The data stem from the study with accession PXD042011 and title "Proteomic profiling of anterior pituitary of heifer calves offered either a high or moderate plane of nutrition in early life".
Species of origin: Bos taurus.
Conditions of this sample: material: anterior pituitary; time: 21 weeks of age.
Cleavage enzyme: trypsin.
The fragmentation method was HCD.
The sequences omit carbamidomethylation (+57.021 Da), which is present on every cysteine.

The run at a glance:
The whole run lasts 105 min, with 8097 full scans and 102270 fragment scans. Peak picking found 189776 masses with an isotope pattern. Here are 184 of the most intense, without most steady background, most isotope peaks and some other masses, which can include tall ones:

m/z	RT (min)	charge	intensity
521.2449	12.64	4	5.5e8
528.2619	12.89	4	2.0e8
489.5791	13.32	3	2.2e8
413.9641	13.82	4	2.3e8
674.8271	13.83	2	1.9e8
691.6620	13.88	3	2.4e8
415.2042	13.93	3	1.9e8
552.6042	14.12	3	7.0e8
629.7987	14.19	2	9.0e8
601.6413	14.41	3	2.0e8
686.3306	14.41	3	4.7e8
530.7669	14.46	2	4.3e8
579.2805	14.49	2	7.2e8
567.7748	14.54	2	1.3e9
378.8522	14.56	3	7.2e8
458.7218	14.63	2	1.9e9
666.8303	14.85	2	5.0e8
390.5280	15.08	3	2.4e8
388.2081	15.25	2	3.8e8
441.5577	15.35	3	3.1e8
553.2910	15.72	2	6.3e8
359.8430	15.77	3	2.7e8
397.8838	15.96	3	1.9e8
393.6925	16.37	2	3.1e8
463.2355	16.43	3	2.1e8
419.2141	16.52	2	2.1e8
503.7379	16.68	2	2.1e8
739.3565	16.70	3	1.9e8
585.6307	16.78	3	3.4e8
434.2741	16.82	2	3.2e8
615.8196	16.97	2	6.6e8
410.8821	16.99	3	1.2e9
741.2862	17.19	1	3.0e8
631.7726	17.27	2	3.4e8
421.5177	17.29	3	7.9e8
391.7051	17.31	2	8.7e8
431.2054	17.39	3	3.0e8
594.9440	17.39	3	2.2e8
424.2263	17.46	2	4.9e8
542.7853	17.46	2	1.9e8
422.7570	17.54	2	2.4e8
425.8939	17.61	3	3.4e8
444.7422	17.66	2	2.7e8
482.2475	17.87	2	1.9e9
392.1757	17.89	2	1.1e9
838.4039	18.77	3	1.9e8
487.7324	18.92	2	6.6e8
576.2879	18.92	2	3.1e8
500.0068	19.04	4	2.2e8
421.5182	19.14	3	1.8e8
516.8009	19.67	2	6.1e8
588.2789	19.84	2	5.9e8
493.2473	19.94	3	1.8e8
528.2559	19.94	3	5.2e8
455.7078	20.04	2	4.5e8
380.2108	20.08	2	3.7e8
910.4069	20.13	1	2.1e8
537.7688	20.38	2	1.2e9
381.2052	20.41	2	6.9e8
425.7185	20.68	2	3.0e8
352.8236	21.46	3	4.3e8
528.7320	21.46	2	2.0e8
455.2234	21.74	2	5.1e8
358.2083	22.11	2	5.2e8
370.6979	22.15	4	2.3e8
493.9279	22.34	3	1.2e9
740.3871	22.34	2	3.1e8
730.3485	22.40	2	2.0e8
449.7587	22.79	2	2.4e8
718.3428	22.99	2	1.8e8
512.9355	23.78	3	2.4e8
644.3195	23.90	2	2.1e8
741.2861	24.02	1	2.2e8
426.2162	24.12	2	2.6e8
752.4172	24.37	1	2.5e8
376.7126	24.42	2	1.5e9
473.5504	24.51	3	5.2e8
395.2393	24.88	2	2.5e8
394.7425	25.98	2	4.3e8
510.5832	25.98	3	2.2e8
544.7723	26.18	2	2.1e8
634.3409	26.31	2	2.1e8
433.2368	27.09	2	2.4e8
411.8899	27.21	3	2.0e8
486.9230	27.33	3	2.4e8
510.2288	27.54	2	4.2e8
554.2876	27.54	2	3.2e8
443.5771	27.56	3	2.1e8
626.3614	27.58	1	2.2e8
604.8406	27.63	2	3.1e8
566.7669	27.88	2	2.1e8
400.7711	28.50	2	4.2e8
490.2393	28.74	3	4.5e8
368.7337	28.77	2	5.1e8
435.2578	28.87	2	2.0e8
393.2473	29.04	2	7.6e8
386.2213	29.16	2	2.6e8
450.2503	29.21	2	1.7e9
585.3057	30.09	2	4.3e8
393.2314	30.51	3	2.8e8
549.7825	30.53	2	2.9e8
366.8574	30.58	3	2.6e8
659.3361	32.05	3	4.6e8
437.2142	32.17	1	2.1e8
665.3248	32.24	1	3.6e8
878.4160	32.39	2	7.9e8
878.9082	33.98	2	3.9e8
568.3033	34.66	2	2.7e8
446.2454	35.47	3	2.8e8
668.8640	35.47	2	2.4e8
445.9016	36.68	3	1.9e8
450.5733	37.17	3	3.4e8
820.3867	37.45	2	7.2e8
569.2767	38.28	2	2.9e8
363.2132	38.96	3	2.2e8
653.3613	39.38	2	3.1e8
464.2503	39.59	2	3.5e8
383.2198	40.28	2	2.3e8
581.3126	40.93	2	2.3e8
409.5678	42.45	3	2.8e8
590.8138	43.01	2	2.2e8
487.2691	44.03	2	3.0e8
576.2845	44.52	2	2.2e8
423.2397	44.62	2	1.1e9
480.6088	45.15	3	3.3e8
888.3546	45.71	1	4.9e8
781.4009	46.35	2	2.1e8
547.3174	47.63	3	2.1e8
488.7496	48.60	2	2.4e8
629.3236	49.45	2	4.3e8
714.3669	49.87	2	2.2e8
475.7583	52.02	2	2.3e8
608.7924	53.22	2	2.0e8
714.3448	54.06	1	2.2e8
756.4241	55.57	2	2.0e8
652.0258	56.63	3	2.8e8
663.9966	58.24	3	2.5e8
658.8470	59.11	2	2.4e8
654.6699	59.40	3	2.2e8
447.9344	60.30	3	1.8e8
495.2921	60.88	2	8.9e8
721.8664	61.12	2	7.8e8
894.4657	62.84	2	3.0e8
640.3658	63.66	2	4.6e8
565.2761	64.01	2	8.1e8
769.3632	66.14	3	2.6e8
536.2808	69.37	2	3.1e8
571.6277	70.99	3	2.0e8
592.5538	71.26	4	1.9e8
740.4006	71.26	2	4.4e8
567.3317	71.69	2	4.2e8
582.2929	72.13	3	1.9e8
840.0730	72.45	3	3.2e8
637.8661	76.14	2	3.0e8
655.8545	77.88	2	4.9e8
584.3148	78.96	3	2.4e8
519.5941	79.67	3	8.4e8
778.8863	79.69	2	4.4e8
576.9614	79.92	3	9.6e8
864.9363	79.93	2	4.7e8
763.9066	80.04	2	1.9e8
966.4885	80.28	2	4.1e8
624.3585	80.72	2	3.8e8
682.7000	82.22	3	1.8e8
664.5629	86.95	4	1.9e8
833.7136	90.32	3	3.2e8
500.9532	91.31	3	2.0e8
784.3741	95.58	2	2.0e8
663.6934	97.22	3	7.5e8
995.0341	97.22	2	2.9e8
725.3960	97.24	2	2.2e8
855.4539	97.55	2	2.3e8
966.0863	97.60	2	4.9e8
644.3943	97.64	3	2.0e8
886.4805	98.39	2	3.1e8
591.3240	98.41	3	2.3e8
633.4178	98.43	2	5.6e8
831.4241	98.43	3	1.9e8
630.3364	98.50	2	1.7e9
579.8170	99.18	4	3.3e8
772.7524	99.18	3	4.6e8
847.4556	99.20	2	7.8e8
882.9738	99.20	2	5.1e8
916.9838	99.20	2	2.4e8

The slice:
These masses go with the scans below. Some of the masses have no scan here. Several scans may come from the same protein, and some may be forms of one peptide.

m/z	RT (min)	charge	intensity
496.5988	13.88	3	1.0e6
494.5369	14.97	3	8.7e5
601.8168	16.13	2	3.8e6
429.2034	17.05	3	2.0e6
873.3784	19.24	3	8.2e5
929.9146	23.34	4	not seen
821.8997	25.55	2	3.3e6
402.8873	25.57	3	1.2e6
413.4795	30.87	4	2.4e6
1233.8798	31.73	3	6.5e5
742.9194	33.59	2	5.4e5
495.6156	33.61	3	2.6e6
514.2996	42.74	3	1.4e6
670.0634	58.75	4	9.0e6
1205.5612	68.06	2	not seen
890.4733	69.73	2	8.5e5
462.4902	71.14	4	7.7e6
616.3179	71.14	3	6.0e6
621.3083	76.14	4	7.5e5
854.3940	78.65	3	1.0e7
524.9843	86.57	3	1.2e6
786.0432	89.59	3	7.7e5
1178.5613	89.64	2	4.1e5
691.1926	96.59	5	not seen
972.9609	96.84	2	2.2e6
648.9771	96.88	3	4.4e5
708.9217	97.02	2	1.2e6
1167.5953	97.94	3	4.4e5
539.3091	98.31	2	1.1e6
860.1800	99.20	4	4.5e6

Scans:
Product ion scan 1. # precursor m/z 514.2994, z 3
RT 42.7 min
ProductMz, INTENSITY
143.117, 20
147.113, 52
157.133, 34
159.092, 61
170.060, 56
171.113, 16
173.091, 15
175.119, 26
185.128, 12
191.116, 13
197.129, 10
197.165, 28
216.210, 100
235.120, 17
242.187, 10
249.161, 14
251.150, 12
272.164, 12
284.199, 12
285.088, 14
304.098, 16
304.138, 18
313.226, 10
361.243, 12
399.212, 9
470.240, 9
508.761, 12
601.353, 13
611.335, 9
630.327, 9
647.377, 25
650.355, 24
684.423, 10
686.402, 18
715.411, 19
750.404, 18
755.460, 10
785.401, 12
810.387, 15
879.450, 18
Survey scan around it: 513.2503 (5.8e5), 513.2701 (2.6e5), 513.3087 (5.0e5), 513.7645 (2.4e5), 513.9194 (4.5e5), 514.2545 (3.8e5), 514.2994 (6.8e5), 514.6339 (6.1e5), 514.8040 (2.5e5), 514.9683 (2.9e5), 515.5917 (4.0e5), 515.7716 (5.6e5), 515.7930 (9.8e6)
Assignments:
* 147.113 = y1 +K
* 361.243 = y3 +TL
* 750.404 = y6 +NFQ
* 879.450 = y7 +E
* 508.761 = y8 2+ +H
* 650.355 = y11 2+ +GIL
* 242.187 = b2 +KI
Match: KIGILHENFQTLK, 0.99
From: Dynein light intermediate chain (DYNC1LI1, Q2KII9)

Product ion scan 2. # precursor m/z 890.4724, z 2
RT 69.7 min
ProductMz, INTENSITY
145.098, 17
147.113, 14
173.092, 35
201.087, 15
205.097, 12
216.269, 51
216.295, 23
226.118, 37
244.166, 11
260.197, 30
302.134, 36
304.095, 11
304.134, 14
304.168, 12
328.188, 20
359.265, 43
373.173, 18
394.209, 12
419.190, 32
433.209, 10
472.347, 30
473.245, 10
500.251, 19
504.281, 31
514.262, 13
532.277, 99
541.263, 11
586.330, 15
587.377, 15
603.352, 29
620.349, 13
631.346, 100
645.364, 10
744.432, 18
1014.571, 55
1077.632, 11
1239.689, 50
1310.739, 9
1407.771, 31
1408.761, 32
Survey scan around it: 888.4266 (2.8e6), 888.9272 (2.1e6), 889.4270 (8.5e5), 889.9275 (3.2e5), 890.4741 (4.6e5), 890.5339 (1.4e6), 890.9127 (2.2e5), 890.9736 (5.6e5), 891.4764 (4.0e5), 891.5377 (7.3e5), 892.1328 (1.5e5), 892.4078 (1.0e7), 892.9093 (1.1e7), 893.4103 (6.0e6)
Assignments:
* 1014.571 = y9
* 1239.689 = y11 +PQ
* 620.349 = y11 2+
* 1310.739 = y12 +A
* 1407.771 = y13 +P
* 173.092 = b2 +TA
* 302.134 = b3 +E
* 373.173 = b4 +A
* 541.263 = b6 +PA
* 145.098 = a2
* 394.209 = int PAPQ
Match: TAEAPAPQPAAWTLISR, 0.90
From: Ubiquitin-like protein 4A (UBL4A, Q3SZ34)

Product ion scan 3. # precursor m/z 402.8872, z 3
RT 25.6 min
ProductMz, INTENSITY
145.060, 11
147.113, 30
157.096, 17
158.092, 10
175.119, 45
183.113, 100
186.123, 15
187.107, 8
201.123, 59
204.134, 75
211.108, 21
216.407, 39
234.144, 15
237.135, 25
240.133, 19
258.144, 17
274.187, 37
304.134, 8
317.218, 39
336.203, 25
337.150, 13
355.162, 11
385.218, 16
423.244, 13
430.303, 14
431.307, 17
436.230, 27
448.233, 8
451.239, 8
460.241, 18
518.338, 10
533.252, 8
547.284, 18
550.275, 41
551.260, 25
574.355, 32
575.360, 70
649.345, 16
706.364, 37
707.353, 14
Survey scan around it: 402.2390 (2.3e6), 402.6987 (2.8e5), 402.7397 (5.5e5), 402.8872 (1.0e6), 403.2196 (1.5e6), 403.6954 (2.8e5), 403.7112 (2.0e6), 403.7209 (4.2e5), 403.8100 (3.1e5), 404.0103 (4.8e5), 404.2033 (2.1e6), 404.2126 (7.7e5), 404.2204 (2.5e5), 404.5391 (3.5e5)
Assignments:
* 147.113 = y1 +K
* 234.144 = y2 +S
* 460.241 = y4 +PE
* 436.230 = y9 2+
* 237.135 = b2 +VH
* 336.203 = b3 +V
Match: VHVPGGLSPESK, 0.90
From: Selenocysteine-specific elongation factor (EEFSEC, A3KN48)

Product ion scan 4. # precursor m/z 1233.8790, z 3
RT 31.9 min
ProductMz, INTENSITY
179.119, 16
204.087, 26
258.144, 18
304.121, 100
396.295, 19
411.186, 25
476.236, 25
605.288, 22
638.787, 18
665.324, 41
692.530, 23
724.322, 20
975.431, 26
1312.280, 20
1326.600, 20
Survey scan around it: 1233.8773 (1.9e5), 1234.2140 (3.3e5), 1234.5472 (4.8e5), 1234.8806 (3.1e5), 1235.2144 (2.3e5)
Assignments:
* 476.236 = y4
* 605.288 = y5 +E
* 975.431 = y9
* 411.186 = b4
* 724.322 = b7 +ANQ
* 1326.600 = b12
* 258.144 = y2-H2O
Match: (pyro)-QAEVANQETKEDLPAENGETKNEESPASDEAEEK, 0.60
From: Non-histone chromosomal protein HMG-14 (HMGN1, P02316), if the peptide is right

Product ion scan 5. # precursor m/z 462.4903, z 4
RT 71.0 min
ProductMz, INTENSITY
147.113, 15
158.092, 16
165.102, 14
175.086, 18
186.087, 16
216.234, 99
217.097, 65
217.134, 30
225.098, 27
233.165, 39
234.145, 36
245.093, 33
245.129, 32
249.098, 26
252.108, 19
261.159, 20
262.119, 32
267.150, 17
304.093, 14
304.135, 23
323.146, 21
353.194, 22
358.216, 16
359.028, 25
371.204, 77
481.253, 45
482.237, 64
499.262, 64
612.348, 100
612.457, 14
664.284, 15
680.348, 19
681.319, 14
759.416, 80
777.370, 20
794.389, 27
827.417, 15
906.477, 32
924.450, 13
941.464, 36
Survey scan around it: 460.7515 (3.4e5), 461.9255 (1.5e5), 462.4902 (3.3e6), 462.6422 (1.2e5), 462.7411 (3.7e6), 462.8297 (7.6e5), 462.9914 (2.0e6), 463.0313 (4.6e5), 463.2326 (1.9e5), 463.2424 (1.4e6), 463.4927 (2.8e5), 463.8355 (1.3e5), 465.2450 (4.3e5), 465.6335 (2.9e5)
Assignments:
* 147.113 = y1 +K
* 234.145 = y2 +S
* 371.204 = y3 +H
* 499.262 = y4 +Q
* 612.348 = y5 +I
* 759.416 = y6 +F
* 906.477 = y7 +F
* 262.119 = b2 +FN
* 941.464 = b8
* 353.194 = y3-H2O
* 481.253 = y4-H2O
* 482.237 = y4-NH3
* 245.093 = b2-NH3
* 664.284 = b6-NH3
* 158.092 = int NA-CO
* 186.087 = int NA
* 217.134 = int PF-CO
* 225.098 = int HS
* 233.165 = int FL-CO
* 245.129 = int PF
* 252.108 = int NH
* 261.159 = int FL
* 323.146 = int ANH
Match: FNANHPFLFFIQHSK, 0.99
From: Serpin B6 (SERPINB6, O02739)

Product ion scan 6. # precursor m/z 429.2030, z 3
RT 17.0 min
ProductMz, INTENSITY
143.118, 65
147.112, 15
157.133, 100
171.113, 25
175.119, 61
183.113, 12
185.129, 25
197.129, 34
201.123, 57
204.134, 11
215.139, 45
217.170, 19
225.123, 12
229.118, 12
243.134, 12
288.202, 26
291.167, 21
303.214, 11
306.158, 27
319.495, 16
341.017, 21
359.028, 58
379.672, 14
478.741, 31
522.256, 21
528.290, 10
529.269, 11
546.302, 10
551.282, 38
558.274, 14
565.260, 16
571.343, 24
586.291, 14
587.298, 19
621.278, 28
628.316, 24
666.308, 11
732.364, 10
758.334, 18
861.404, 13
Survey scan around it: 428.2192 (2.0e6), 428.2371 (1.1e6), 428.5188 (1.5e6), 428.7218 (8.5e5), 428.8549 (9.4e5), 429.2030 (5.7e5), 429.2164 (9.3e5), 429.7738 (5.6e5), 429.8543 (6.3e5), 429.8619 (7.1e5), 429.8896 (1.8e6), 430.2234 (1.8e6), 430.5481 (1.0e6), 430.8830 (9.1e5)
Assignments:
* 175.119 = y1 +R
* 621.278 = y5
* 758.334 = y6 +H
* 379.672 = y6 2+
* 229.118 = b2 +LD
* 201.123 = a2
Match: LDADIHANTCR, 0.90
From: Selenocysteine-specific elongation factor (EEFSEC, A3KN48)

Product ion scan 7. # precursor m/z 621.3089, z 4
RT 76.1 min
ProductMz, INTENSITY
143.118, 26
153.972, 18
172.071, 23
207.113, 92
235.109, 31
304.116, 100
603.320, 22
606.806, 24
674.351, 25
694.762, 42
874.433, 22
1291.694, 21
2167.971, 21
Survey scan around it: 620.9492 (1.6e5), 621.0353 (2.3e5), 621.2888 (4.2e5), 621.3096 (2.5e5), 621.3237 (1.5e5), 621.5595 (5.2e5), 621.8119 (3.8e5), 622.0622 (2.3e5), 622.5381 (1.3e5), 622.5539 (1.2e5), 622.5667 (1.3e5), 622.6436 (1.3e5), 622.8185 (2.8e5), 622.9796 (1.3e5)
Assignments:
* 603.320 = y5
* 674.351 = y6 +A
* 874.433 = y8 +AE
* 235.109 = b2 +AY
* 207.113 = a2
* 172.071 = int GN
Match: AYGNLGNTHYLLGSFAEATAFHK, 0.60
From: G-protein-signaling modulator 1 (GPSM1, A0A3Q1MKT3), if the peptide is right

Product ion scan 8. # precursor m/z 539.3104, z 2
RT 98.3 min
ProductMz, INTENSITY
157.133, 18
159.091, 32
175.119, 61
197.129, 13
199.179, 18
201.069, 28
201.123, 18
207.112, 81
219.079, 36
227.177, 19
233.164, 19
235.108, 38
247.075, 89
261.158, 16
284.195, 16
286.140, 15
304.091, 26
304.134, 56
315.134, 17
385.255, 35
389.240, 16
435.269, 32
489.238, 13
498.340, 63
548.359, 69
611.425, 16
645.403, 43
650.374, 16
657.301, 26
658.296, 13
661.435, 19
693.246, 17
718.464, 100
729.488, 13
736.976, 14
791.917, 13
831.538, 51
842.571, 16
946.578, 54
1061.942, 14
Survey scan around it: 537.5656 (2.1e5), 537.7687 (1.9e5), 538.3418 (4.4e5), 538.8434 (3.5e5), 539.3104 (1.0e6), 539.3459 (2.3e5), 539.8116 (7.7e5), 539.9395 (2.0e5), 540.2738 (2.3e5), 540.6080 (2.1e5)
Assignments:
* 175.119 = y1 +R
* 435.269 = y3 +FL
* 548.359 = y4 +L
* 661.435 = y5 +L
* 718.464 = y6 +G
* 831.538 = y7 +L
* 946.578 = y8 +D
* 247.075 = b2 +MD
* 219.079 = a2
* 199.179 = int LL-CO
* 227.177 = int LL
* 233.164 = int LF-CO
* 261.158 = int LF
* 284.195 = int LGL
* 286.140 = int DLG
Match: MDLGLLFLR, 0.99
From: Semaphorin 3E (SEMA3E, F1MYW3)

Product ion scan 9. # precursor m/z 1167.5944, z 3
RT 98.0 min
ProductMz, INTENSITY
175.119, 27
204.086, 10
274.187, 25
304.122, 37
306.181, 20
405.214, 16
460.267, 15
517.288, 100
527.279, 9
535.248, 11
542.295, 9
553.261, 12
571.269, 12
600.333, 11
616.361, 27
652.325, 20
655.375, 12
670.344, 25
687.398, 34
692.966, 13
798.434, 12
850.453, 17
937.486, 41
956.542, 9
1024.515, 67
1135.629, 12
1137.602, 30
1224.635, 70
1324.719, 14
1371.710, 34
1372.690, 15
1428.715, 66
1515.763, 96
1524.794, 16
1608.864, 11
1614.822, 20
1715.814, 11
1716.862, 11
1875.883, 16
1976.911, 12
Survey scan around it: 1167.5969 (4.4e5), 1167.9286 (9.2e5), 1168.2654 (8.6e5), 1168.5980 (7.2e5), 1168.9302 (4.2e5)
Assignments:
* 175.119 = y1 +R
* 274.187 = y2 +V
* 460.267 = y3 +W
* 517.288 = y4 +G
* 616.361 = y5 +V
* 687.398 = y6 +A
* 850.453 = y7 +Y
* 937.486 = y8 +S
* 1024.515 = y9 +S
* 1137.602 = y10 +L
* 1224.635 = y11 +S
* 1371.710 = y12 +F
* 1428.715 = y13 +G
* 1515.763 = y14 +S
* 1614.822 = y15 +V
* 1875.883 = y17 +CT
* 571.269 = b6
* 670.344 = b7 +V
* 798.434 = b8 +K
* 1324.719 = b13
* 553.261 = b6-H2O
* 652.325 = b7-H2O
* 1608.864 = b16-NH3
* 405.214 = int GFSL
* 527.279 = int PSQTL
Match: ESGPSLVKPSQTLSLTCTVSGFSLSSYAVGWVR, 0.99
From: Ig-like domain-containing protein (A0ABI0NJN8)

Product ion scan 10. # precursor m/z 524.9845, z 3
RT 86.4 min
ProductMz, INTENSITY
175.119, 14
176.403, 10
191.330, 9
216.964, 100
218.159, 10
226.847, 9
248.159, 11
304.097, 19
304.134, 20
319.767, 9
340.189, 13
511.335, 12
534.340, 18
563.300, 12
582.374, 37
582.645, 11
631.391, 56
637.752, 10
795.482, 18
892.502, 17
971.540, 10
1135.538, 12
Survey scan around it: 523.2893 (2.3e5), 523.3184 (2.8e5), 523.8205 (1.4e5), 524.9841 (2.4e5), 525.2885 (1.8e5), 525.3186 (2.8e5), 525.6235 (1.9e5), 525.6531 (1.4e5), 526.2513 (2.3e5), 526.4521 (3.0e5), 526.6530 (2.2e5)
Assignments:
* 175.119 = y1 +R
* 534.340 = y4 +FLV
* 631.391 = y5 +P
* 892.502 = y7 +NF
* 511.335 = b4
* 582.374 = b5 +A
* 795.482 = b7 +VN
Match: RILQAVNFPFLVR, 0.99
From: cAMP-dependent protein kinase catalytic subunit beta (PRKACB, P05131)

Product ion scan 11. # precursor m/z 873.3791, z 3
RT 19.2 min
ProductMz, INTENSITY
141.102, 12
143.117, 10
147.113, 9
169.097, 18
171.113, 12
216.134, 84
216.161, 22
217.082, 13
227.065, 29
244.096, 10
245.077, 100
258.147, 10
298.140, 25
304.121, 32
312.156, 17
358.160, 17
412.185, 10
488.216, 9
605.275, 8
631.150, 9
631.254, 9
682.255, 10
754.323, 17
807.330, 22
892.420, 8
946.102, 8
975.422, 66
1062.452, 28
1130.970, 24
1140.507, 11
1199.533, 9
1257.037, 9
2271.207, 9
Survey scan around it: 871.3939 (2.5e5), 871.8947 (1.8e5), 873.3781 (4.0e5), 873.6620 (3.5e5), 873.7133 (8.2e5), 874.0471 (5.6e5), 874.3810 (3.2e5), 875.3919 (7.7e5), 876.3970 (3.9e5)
Assignments:
* 147.113 = y1 +K
* 605.275 = y5
* 807.330 = y7 +SD
* 975.422 = y9 +PA
* 488.216 = y9 2+
* 1062.452 = y10 +S
* 1130.970 = y21 2+
* 754.323 = y21 3+
* 245.077 = b2 +ED
* 358.160 = b3 +L
* 258.147 = y2-H2O
* 227.065 = b2-H2O
* 217.082 = a2
* 141.102 = int PA-CO
* 169.097 = int PA
* 298.140 = int PAE
Match: EDLPAENGETKNEESPASDEAEEK, 0.90
From: Non-histone chromosomal protein HMG-14 (HMGN1, P02316)

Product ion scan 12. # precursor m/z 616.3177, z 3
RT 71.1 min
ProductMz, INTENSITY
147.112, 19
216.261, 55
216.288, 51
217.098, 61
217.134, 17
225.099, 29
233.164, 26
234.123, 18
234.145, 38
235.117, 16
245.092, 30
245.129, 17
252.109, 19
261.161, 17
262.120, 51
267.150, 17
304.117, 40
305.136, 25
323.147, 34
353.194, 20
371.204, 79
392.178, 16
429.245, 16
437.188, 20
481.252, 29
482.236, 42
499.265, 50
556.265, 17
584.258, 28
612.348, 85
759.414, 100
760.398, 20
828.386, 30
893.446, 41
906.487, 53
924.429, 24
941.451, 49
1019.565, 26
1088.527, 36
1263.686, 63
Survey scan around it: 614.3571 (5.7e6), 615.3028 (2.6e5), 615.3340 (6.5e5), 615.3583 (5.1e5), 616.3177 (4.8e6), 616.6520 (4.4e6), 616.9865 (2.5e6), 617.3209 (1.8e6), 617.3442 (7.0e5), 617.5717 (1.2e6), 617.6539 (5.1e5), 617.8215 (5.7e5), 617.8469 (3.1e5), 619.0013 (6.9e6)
The same neutral mass as scan 5, at another charge and at about the same time. Recurring here: that scan's b8, y1, y2, y3, y4, y5, y6 and y7.
Assignments:
* 147.112 = y1 +K
* 234.145 = y2 +S
* 371.204 = y3 +H
* 499.265 = y4 +Q
* 612.348 = y5 +I
* 759.414 = y6 +F
* 906.487 = y7 +F
* 1019.565 = y8 +L
* 1263.686 = y10 +PF
* 262.120 = b2 +FN
* 584.258 = b5 +ANH
* 828.386 = b7 +PF
* 941.451 = b8 +L
* 1088.527 = b9 +F
* 353.194 = y3-H2O
* 481.252 = y4-H2O
* 482.236 = y4-NH3
* 245.092 = b2-NH3
* 924.429 = b8-NH3
* 234.123 = a2
* 556.265 = a5
* 217.134 = int PF-CO
* 225.099 = int HS
* 233.164 = int FL-CO
* 235.117 = int HP
* 245.129 = int PF
* 252.109 = int NH
* 261.161 = int FL
* 323.147 = int ANH
* 437.188 = int NANH
Match: FNANHPFLFFIQHSK, 0.99
From: Serpin B6 (SERPINB6, O02739)

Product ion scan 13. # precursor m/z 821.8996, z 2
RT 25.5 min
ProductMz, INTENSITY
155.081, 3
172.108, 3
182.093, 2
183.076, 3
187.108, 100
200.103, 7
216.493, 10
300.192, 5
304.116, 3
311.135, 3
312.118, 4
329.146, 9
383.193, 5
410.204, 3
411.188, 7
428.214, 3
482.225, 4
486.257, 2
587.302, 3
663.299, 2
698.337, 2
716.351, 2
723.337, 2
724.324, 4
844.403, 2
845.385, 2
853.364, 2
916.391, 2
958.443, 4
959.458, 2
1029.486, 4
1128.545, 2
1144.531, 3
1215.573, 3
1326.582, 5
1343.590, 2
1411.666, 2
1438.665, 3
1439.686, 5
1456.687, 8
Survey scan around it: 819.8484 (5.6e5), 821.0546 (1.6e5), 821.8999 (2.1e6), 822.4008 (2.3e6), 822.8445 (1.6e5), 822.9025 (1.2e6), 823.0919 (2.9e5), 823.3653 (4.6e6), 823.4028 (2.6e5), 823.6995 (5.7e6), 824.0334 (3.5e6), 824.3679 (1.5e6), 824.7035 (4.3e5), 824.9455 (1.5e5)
Assignments:
* 187.108 = y2 +PA
* 300.192 = y3 +L
* 1215.573 = y11
* 200.103 = b2 +QA
* 329.146 = b3 +E
* 428.214 = b4 +V
* 1456.687 = b13
* 182.093 = b2-H2O
* 183.076 = b2-NH3
* 311.135 = b3-H2O
* 312.118 = b3-NH3
* 410.204 = b4-H2O
* 411.188 = b4-NH3
* 482.225 = b5-NH3
* 723.337 = b7-H2O
* 724.324 = b7-NH3
* 853.364 = b8-NH3
* 1326.582 = b12-NH3
* 663.299 = b12-H2O 2+
* 172.108 = a2
* 486.257 = int KEDL
Match: QAEVANQETKEDLPA, 0.90
From: Non-histone chromosomal protein HMG-14 (HMGN1, P02316)

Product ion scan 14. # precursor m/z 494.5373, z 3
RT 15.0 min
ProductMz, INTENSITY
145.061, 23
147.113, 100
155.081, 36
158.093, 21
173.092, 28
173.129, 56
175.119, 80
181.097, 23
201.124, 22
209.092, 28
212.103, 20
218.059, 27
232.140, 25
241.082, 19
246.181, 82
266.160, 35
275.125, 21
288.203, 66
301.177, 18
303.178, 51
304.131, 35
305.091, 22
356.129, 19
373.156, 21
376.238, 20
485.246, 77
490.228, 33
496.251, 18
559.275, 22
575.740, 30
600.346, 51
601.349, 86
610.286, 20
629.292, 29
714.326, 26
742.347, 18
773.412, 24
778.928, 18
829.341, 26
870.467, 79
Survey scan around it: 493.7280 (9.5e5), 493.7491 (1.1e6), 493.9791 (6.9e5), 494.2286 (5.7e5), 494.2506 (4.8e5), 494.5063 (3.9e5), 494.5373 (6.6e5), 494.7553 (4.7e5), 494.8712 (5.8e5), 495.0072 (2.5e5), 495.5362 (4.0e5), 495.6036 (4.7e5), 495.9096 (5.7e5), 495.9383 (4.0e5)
Assignments:
* 175.119 = y1 +R
* 232.140 = y2 +G
* 181.097 = y3 2+ +E
* 490.228 = y4 +E
* 714.326 = y6 +SH
* 829.341 = y7 +D
* 575.740 = y10 2+ +SAY
* 158.093 = y1-NH3
* 173.092 = a2
* 304.131 = a3
Match: EAMSAYDSHEEGR, 0.99
From: Glycogen debranching enzyme (AGL, A0AAA9SJD1)

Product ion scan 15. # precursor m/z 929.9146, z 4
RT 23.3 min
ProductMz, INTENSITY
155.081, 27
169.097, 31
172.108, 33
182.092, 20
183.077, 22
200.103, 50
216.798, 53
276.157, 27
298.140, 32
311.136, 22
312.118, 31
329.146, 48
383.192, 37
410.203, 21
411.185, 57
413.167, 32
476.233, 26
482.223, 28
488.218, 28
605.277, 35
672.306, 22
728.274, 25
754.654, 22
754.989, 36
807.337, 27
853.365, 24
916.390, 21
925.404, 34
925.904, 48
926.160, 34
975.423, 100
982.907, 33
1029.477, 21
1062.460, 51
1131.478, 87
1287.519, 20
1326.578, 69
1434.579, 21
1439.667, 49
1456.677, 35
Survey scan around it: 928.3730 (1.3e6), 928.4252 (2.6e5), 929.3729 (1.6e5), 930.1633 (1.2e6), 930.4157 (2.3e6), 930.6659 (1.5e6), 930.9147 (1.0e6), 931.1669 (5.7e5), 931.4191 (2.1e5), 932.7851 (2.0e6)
Against scan 11, this peptide measures about 1098.51 Da heavier. The peaks in common include that scan's y5, y7, y9, y9 2+ and y10. Shifted by that mass: scan 11's b3 to 1456.677 (b13 here).
Assignments:
* 276.157 = y2 +EK
* 476.233 = y4 +AE
* 605.277 = y5 +E
* 807.337 = y7 +SD
* 975.423 = y9 +PA
* 488.218 = y9 2+
* 1062.460 = y10 +S
* 1434.579 = y13 +NEE
* 925.404 = y17 2+
* 200.103 = b2 +QA
* 329.146 = b3 +E
* 672.306 = b12 2+
* 1456.677 = b13 +L
* 916.390 = y17-H2O 2+
* 182.092 = b2-H2O
* 183.077 = b2-NH3
* 311.136 = b3-H2O
* 312.118 = b3-NH3
* 410.203 = b4-H2O
* 411.185 = b4-NH3
* 482.223 = b5-NH3
* 853.365 = b8-NH3
* 1326.578 = b12-NH3
* 1439.667 = b13-NH3
* 172.108 = a2
* 169.097 = int PA
* 298.140 = int PAE
* 925.904 = y17 2+ M+1
Match: QAEVANQETKEDLPAENGETKNEESPASDEAEEK, 0.90
From: Non-histone chromosomal protein HMG-14 (HMGN1, P02316)

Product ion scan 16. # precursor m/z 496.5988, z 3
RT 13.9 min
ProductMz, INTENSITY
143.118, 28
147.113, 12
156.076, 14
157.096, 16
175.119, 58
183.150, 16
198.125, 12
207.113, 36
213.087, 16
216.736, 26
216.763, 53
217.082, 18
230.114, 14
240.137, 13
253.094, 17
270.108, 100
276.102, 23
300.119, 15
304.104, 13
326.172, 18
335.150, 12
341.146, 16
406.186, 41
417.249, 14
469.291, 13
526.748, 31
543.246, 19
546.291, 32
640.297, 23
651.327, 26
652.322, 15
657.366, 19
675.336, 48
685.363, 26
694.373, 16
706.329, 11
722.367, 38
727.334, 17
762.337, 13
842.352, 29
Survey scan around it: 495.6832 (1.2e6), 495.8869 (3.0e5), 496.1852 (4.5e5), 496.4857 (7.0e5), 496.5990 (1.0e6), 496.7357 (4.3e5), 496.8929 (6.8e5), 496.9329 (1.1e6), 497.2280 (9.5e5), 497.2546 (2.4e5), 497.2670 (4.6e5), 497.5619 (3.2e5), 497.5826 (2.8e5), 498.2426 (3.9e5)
Assignments:
* 175.119 = y1 +R
* 417.249 = y3 +IE
* 546.291 = y4 +E
* 675.336 = y5 +E
* 469.291 = b4
* 685.363 = b6 +SE
Match: RQIASEKEEIER, 0.99
From: RalA-binding protein 1 (RALBP1, F1MPV3)

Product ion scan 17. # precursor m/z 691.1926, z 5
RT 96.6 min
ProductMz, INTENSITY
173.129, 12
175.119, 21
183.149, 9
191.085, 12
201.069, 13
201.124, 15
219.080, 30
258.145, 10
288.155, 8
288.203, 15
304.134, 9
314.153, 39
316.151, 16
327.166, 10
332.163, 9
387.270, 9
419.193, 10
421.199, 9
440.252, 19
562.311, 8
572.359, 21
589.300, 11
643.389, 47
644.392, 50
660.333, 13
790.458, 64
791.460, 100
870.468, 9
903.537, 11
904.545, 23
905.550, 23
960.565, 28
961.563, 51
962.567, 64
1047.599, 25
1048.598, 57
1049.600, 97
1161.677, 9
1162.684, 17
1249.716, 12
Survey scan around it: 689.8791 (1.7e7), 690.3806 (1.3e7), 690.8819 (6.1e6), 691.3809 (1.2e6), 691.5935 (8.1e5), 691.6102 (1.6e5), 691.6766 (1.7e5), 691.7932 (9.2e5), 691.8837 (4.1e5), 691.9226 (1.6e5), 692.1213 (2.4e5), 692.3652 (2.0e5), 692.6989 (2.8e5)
Assignments:
* 175.119 = y1 +R
* 589.300 = y5
* 660.333 = y6 +A
* 870.468 = y8 +PL
* 1049.600 = b9
Match: KKPIQEPEVPQLDVPSLRPIFGIPLADAVER, 0.60
From: RalA-binding protein 1 (RALBP1, F1MPV3), if the peptide is right
Probable second peptide in the scan: MSLSGLFANAVLR/2 at m/z 689.88, with b2 219.080, y2 288.203, b3 332.163, y3 387.270, b4 419.193, y6 643.389, y7 790.458, y8 903.537, y9 960.565, y10 1047.599

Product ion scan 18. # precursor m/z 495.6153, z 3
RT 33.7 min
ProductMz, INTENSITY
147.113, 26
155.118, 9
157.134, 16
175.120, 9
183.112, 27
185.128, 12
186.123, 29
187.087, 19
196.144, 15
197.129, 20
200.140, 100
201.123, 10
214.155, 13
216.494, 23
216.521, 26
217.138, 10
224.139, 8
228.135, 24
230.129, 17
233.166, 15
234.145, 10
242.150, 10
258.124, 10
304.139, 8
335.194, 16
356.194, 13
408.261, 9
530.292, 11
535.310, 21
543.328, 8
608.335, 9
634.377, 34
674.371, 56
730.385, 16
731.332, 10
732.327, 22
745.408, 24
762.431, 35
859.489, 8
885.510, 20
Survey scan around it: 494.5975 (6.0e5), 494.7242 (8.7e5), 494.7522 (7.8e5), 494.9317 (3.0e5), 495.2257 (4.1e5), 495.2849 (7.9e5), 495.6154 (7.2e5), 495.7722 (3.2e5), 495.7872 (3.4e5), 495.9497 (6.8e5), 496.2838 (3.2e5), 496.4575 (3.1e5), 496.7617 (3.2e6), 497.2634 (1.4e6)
Assignments:
* 147.113 = y1 +K
* 234.145 = y2 +S
* 335.194 = y3 +T
* 674.371 = y6 +PLE
* 859.489 = y8 +GK
* 530.292 = y10 2+ +AE
* 242.150 = b2 +QL
* 224.139 = b2-H2O
* 408.261 = b4-H2O
* 608.335 = b6-H2O
* 214.155 = a2
Match: QLALAEGKPLETSK, 0.99
From: Methionine--tRNA ligase, cytoplasmic (MARS1, Q2T9L8)
Probable second peptide in the scan: NLQVSLTSK/2 at m/z 495.29, with b2 228.135, b3 356.194, y5 535.310, y6 634.377, y7 762.431

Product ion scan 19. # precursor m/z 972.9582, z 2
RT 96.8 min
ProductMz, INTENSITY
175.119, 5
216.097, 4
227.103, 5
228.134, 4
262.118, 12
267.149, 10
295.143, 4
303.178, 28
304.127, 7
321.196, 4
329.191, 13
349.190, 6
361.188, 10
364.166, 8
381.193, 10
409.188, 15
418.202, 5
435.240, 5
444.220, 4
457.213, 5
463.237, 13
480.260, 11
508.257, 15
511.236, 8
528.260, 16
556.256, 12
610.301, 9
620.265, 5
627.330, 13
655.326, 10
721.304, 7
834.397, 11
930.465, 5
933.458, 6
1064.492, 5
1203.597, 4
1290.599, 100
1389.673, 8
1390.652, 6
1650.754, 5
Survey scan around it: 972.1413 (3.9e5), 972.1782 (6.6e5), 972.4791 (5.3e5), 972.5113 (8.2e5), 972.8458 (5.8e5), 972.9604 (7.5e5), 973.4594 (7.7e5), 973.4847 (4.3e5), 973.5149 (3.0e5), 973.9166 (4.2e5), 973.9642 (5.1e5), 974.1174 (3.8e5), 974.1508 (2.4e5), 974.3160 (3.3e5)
Assignments:
* 175.119 = y1 +R
* 303.178 = y2 +Q
* 418.202 = y3 +D
* 620.265 = y5 +SD
* 721.304 = y6 +T
* 834.397 = y7 +L
* 933.458 = y8 +V
* 1064.492 = y9 +M
* 1290.599 = y11 +PE
* 1389.673 = y12 +V
* 1650.754 = y15 +GGF
* 295.143 = b2 +FF
* 409.188 = b4 +GG
* 556.256 = b5 +F
* 655.326 = b6 +V
* 267.149 = a2
* 381.193 = a4
* 528.260 = a5
* 627.330 = a6
* 227.103 = int PE
* 262.118 = int FGG
* 361.188 = int GGFV
* 457.213 = int VPEM
Match: FFGGFVPEMVLTSDDQR, 0.99
From: Methionine--tRNA ligase, cytoplasmic (MARS1, Q2T9L8)

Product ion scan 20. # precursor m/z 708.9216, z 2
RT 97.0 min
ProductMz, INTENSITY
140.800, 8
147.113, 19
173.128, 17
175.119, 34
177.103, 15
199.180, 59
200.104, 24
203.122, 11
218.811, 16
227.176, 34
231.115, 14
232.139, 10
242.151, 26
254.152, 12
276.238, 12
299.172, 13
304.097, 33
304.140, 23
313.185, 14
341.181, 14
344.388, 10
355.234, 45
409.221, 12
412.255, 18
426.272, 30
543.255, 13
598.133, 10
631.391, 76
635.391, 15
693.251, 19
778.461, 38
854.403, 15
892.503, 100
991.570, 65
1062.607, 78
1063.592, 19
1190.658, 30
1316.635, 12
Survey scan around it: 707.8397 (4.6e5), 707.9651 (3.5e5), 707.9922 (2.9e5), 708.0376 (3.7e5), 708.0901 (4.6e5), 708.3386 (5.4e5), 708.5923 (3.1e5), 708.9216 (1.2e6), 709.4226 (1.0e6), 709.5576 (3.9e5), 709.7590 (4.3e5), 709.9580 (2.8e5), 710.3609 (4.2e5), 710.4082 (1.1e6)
Compared with scan 10, this peptide measures about 156.10 Da lighter. Recurring here: scan 10's y1, y5 and y7. Shifted by that mass: that scan's b4 to 355.234 (b3 here), b5 to 426.272 (b4 here).
Assignments:
* 175.119 = y1 +R
* 631.391 = y5
* 778.461 = y6 +F
* 892.503 = y7 +N
* 991.570 = y8 +V
* 1062.607 = y9 +A
* 1190.658 = y10 +Q
* 227.176 = b2 +IL
* 355.234 = b3 +Q
* 426.272 = b4 +A
* 199.180 = a2
* 200.104 = int QA
* 242.151 = int LQ
* 299.172 = int QAV
* 313.185 = int LQA
* 412.255 = int LQAV
Match: ILQAVNFPFLVR, 0.99
From: cAMP-dependent protein kinase catalytic subunit beta (PRKACB, P05131)

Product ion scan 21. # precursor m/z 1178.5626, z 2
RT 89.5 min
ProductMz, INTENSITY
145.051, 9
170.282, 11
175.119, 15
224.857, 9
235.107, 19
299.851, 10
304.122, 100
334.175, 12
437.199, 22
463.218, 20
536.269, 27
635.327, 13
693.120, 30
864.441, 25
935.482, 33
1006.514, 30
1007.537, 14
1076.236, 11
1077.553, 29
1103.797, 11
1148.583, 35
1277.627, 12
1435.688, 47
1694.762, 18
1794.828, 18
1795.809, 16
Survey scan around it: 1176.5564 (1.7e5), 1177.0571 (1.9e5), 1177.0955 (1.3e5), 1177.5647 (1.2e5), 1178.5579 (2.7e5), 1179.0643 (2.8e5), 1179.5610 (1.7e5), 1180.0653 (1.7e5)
Assignments:
* 175.119 = y1 +R
* 437.199 = y3 +MM
* 536.269 = y4 +V
* 635.327 = y5 +V
* 864.441 = y8 +TGA
* 935.482 = y9 +A
* 1006.514 = y10 +A
* 1077.553 = y11 +A
* 1148.583 = y12 +A
* 1277.627 = y13 +E
* 1435.688 = y15 +GT
* 1794.828 = y18 +TEE
* 235.107 = b2 +SF
* 334.175 = b3 +V
* 463.218 = b4 +E
Match: SFVEVTEEGTEAAAATGAVVMMR, 0.99
From: Serpin B6 (SERPINB6, O02739)

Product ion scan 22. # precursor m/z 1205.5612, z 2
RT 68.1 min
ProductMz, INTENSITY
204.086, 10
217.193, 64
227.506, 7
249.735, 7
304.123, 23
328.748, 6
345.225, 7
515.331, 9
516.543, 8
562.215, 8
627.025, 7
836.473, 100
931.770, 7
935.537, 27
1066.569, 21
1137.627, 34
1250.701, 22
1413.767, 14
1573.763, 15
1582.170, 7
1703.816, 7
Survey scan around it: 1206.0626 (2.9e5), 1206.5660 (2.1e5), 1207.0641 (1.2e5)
Assignments:
* 345.225 = y3 +VAR
* 515.331 = y5 +AV
* 836.473 = y8 +PSH
* 935.537 = y9 +V
* 1066.569 = y10 +M
* 1137.627 = y11 +A
* 1250.701 = y12 +L
* 1413.767 = y13 +Y
* 562.215 = b5-H2O
Match: SVDDYQECYLAMVPSHAVVAR, 0.90
From: Serotransferrin (TF, Q29443)

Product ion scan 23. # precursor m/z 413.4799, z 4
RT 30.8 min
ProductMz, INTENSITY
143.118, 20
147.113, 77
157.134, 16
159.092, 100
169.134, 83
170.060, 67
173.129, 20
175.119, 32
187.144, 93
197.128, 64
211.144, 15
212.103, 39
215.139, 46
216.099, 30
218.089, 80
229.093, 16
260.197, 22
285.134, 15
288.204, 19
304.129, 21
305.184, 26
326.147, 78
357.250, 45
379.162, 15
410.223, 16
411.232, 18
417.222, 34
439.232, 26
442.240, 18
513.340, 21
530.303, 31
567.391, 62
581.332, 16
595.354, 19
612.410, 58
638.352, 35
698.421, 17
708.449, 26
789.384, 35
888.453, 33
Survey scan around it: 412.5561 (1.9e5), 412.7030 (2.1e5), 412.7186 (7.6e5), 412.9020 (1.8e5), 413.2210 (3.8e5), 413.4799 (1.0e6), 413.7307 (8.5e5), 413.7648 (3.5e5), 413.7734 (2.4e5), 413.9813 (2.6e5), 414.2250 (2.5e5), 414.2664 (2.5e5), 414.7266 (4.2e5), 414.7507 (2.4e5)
Assignments:
* 147.113 = y1 +K
* 305.184 = y3 +GT
* 442.240 = y4 +H
* 789.384 = y7 +AEF
* 888.453 = y8 +V
* 212.103 = b2 +PN
* 326.147 = b3 +N
* 439.232 = b4 +L
* 411.232 = a4
Match: PNNLKPVVAEFHGTK, 0.99
From: Serotransferrin (TF, Q29443)

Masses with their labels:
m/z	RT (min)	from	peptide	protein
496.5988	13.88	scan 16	RQIASEKEEIER	RALBP1
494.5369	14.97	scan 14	EAMSAYDSHEEGR	AGL
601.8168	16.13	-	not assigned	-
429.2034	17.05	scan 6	LDADIHANTCR	EEFSEC
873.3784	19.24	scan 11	EDLPAENGETKNEESPASDEAEEK	HMGN1
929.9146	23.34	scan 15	QAEVANQETKEDLPAENGETKNEESPASDEAEEK	HMGN1
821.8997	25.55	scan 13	QAEVANQETKEDLPA	HMGN1
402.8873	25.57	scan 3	VHVPGGLSPESK	EEFSEC
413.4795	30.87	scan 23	PNNLKPVVAEFHGTK	TF
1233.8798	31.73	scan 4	(pyro)-QAEVANQETKEDLPAENGETKNEESPASDEAEEK (uncertain)	HMGN1, if the peptide is right
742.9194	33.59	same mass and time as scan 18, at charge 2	QLALAEGKPLETSK	MARS1
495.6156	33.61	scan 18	QLALAEGKPLETSK	MARS1
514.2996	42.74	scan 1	KIGILHENFQTLK	DYNC1LI1
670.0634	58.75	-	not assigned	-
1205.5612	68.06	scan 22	SVDDYQECYLAMVPSHAVVAR	TF
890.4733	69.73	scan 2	TAEAPAPQPAAWTLISR	UBL4A
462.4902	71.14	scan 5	FNANHPFLFFIQHSK	SERPINB6
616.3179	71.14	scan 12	FNANHPFLFFIQHSK	SERPINB6
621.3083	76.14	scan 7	AYGNLGNTHYLLGSFAEATAFHK (uncertain)	GPSM1, if the peptide is right
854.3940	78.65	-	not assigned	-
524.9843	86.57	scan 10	RILQAVNFPFLVR	PRKACB
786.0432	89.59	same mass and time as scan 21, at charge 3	SFVEVTEEGTEAAAATGAVVMMR	SERPINB6
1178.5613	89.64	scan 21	SFVEVTEEGTEAAAATGAVVMMR	SERPINB6
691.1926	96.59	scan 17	KKPIQEPEVPQLDVPSLRPIFGIPLADAVER (uncertain)	RALBP1, if the peptide is right
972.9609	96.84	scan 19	FFGGFVPEMVLTSDDQR	MARS1
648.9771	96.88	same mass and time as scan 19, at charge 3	FFGGFVPEMVLTSDDQR	MARS1
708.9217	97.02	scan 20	ILQAVNFPFLVR	PRKACB
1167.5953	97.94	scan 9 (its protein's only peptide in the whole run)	ESGPSLVKPSQTLSLTCTVSGFSLSSYAVGWVR	Ig-like domain-containing protein (A0ABI0NJN8) (rests on one peptide)
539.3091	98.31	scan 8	MDLGLLFLR	SEMA3E
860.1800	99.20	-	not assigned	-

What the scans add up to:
- Scans 3 and 6: 2 peptides of Selenocysteine-specific elongation factor (EEFSEC, A3KN48). These scans cover residues 427-437 and 524-535 of its 589 residues.
- Scans 5, 12 and 21: 2 peptides of Serpin B6 (SERPINB6, O02739). These scans cover residues 321-343 and 351-365 of its 378 residues.
- Scans 10 and 20: 2 peptides of cAMP-dependent protein kinase catalytic subunit beta (PRKACB, P05131). These scans cover residues 94-106 of its 351 residues.
- Scans 11, 13 and 15: 3 peptides of Non-histone chromosomal protein HMG-14 (HMGN1, P02316). These scans cover residues 63-96 of its 101 residues. Scan 4 may belong here too.
- Scans 18 and 19: 2 peptides of Methionine--tRNA ligase, cytoplasmic (MARS1, Q2T9L8). These scans cover residues 664-680 and 880-893 of its 898 residues.
- Scans 22 and 23: 2 peptides of Serotransferrin (TF, Q29443). These scans cover residues 92-106 and 257-277 of its 704 residues.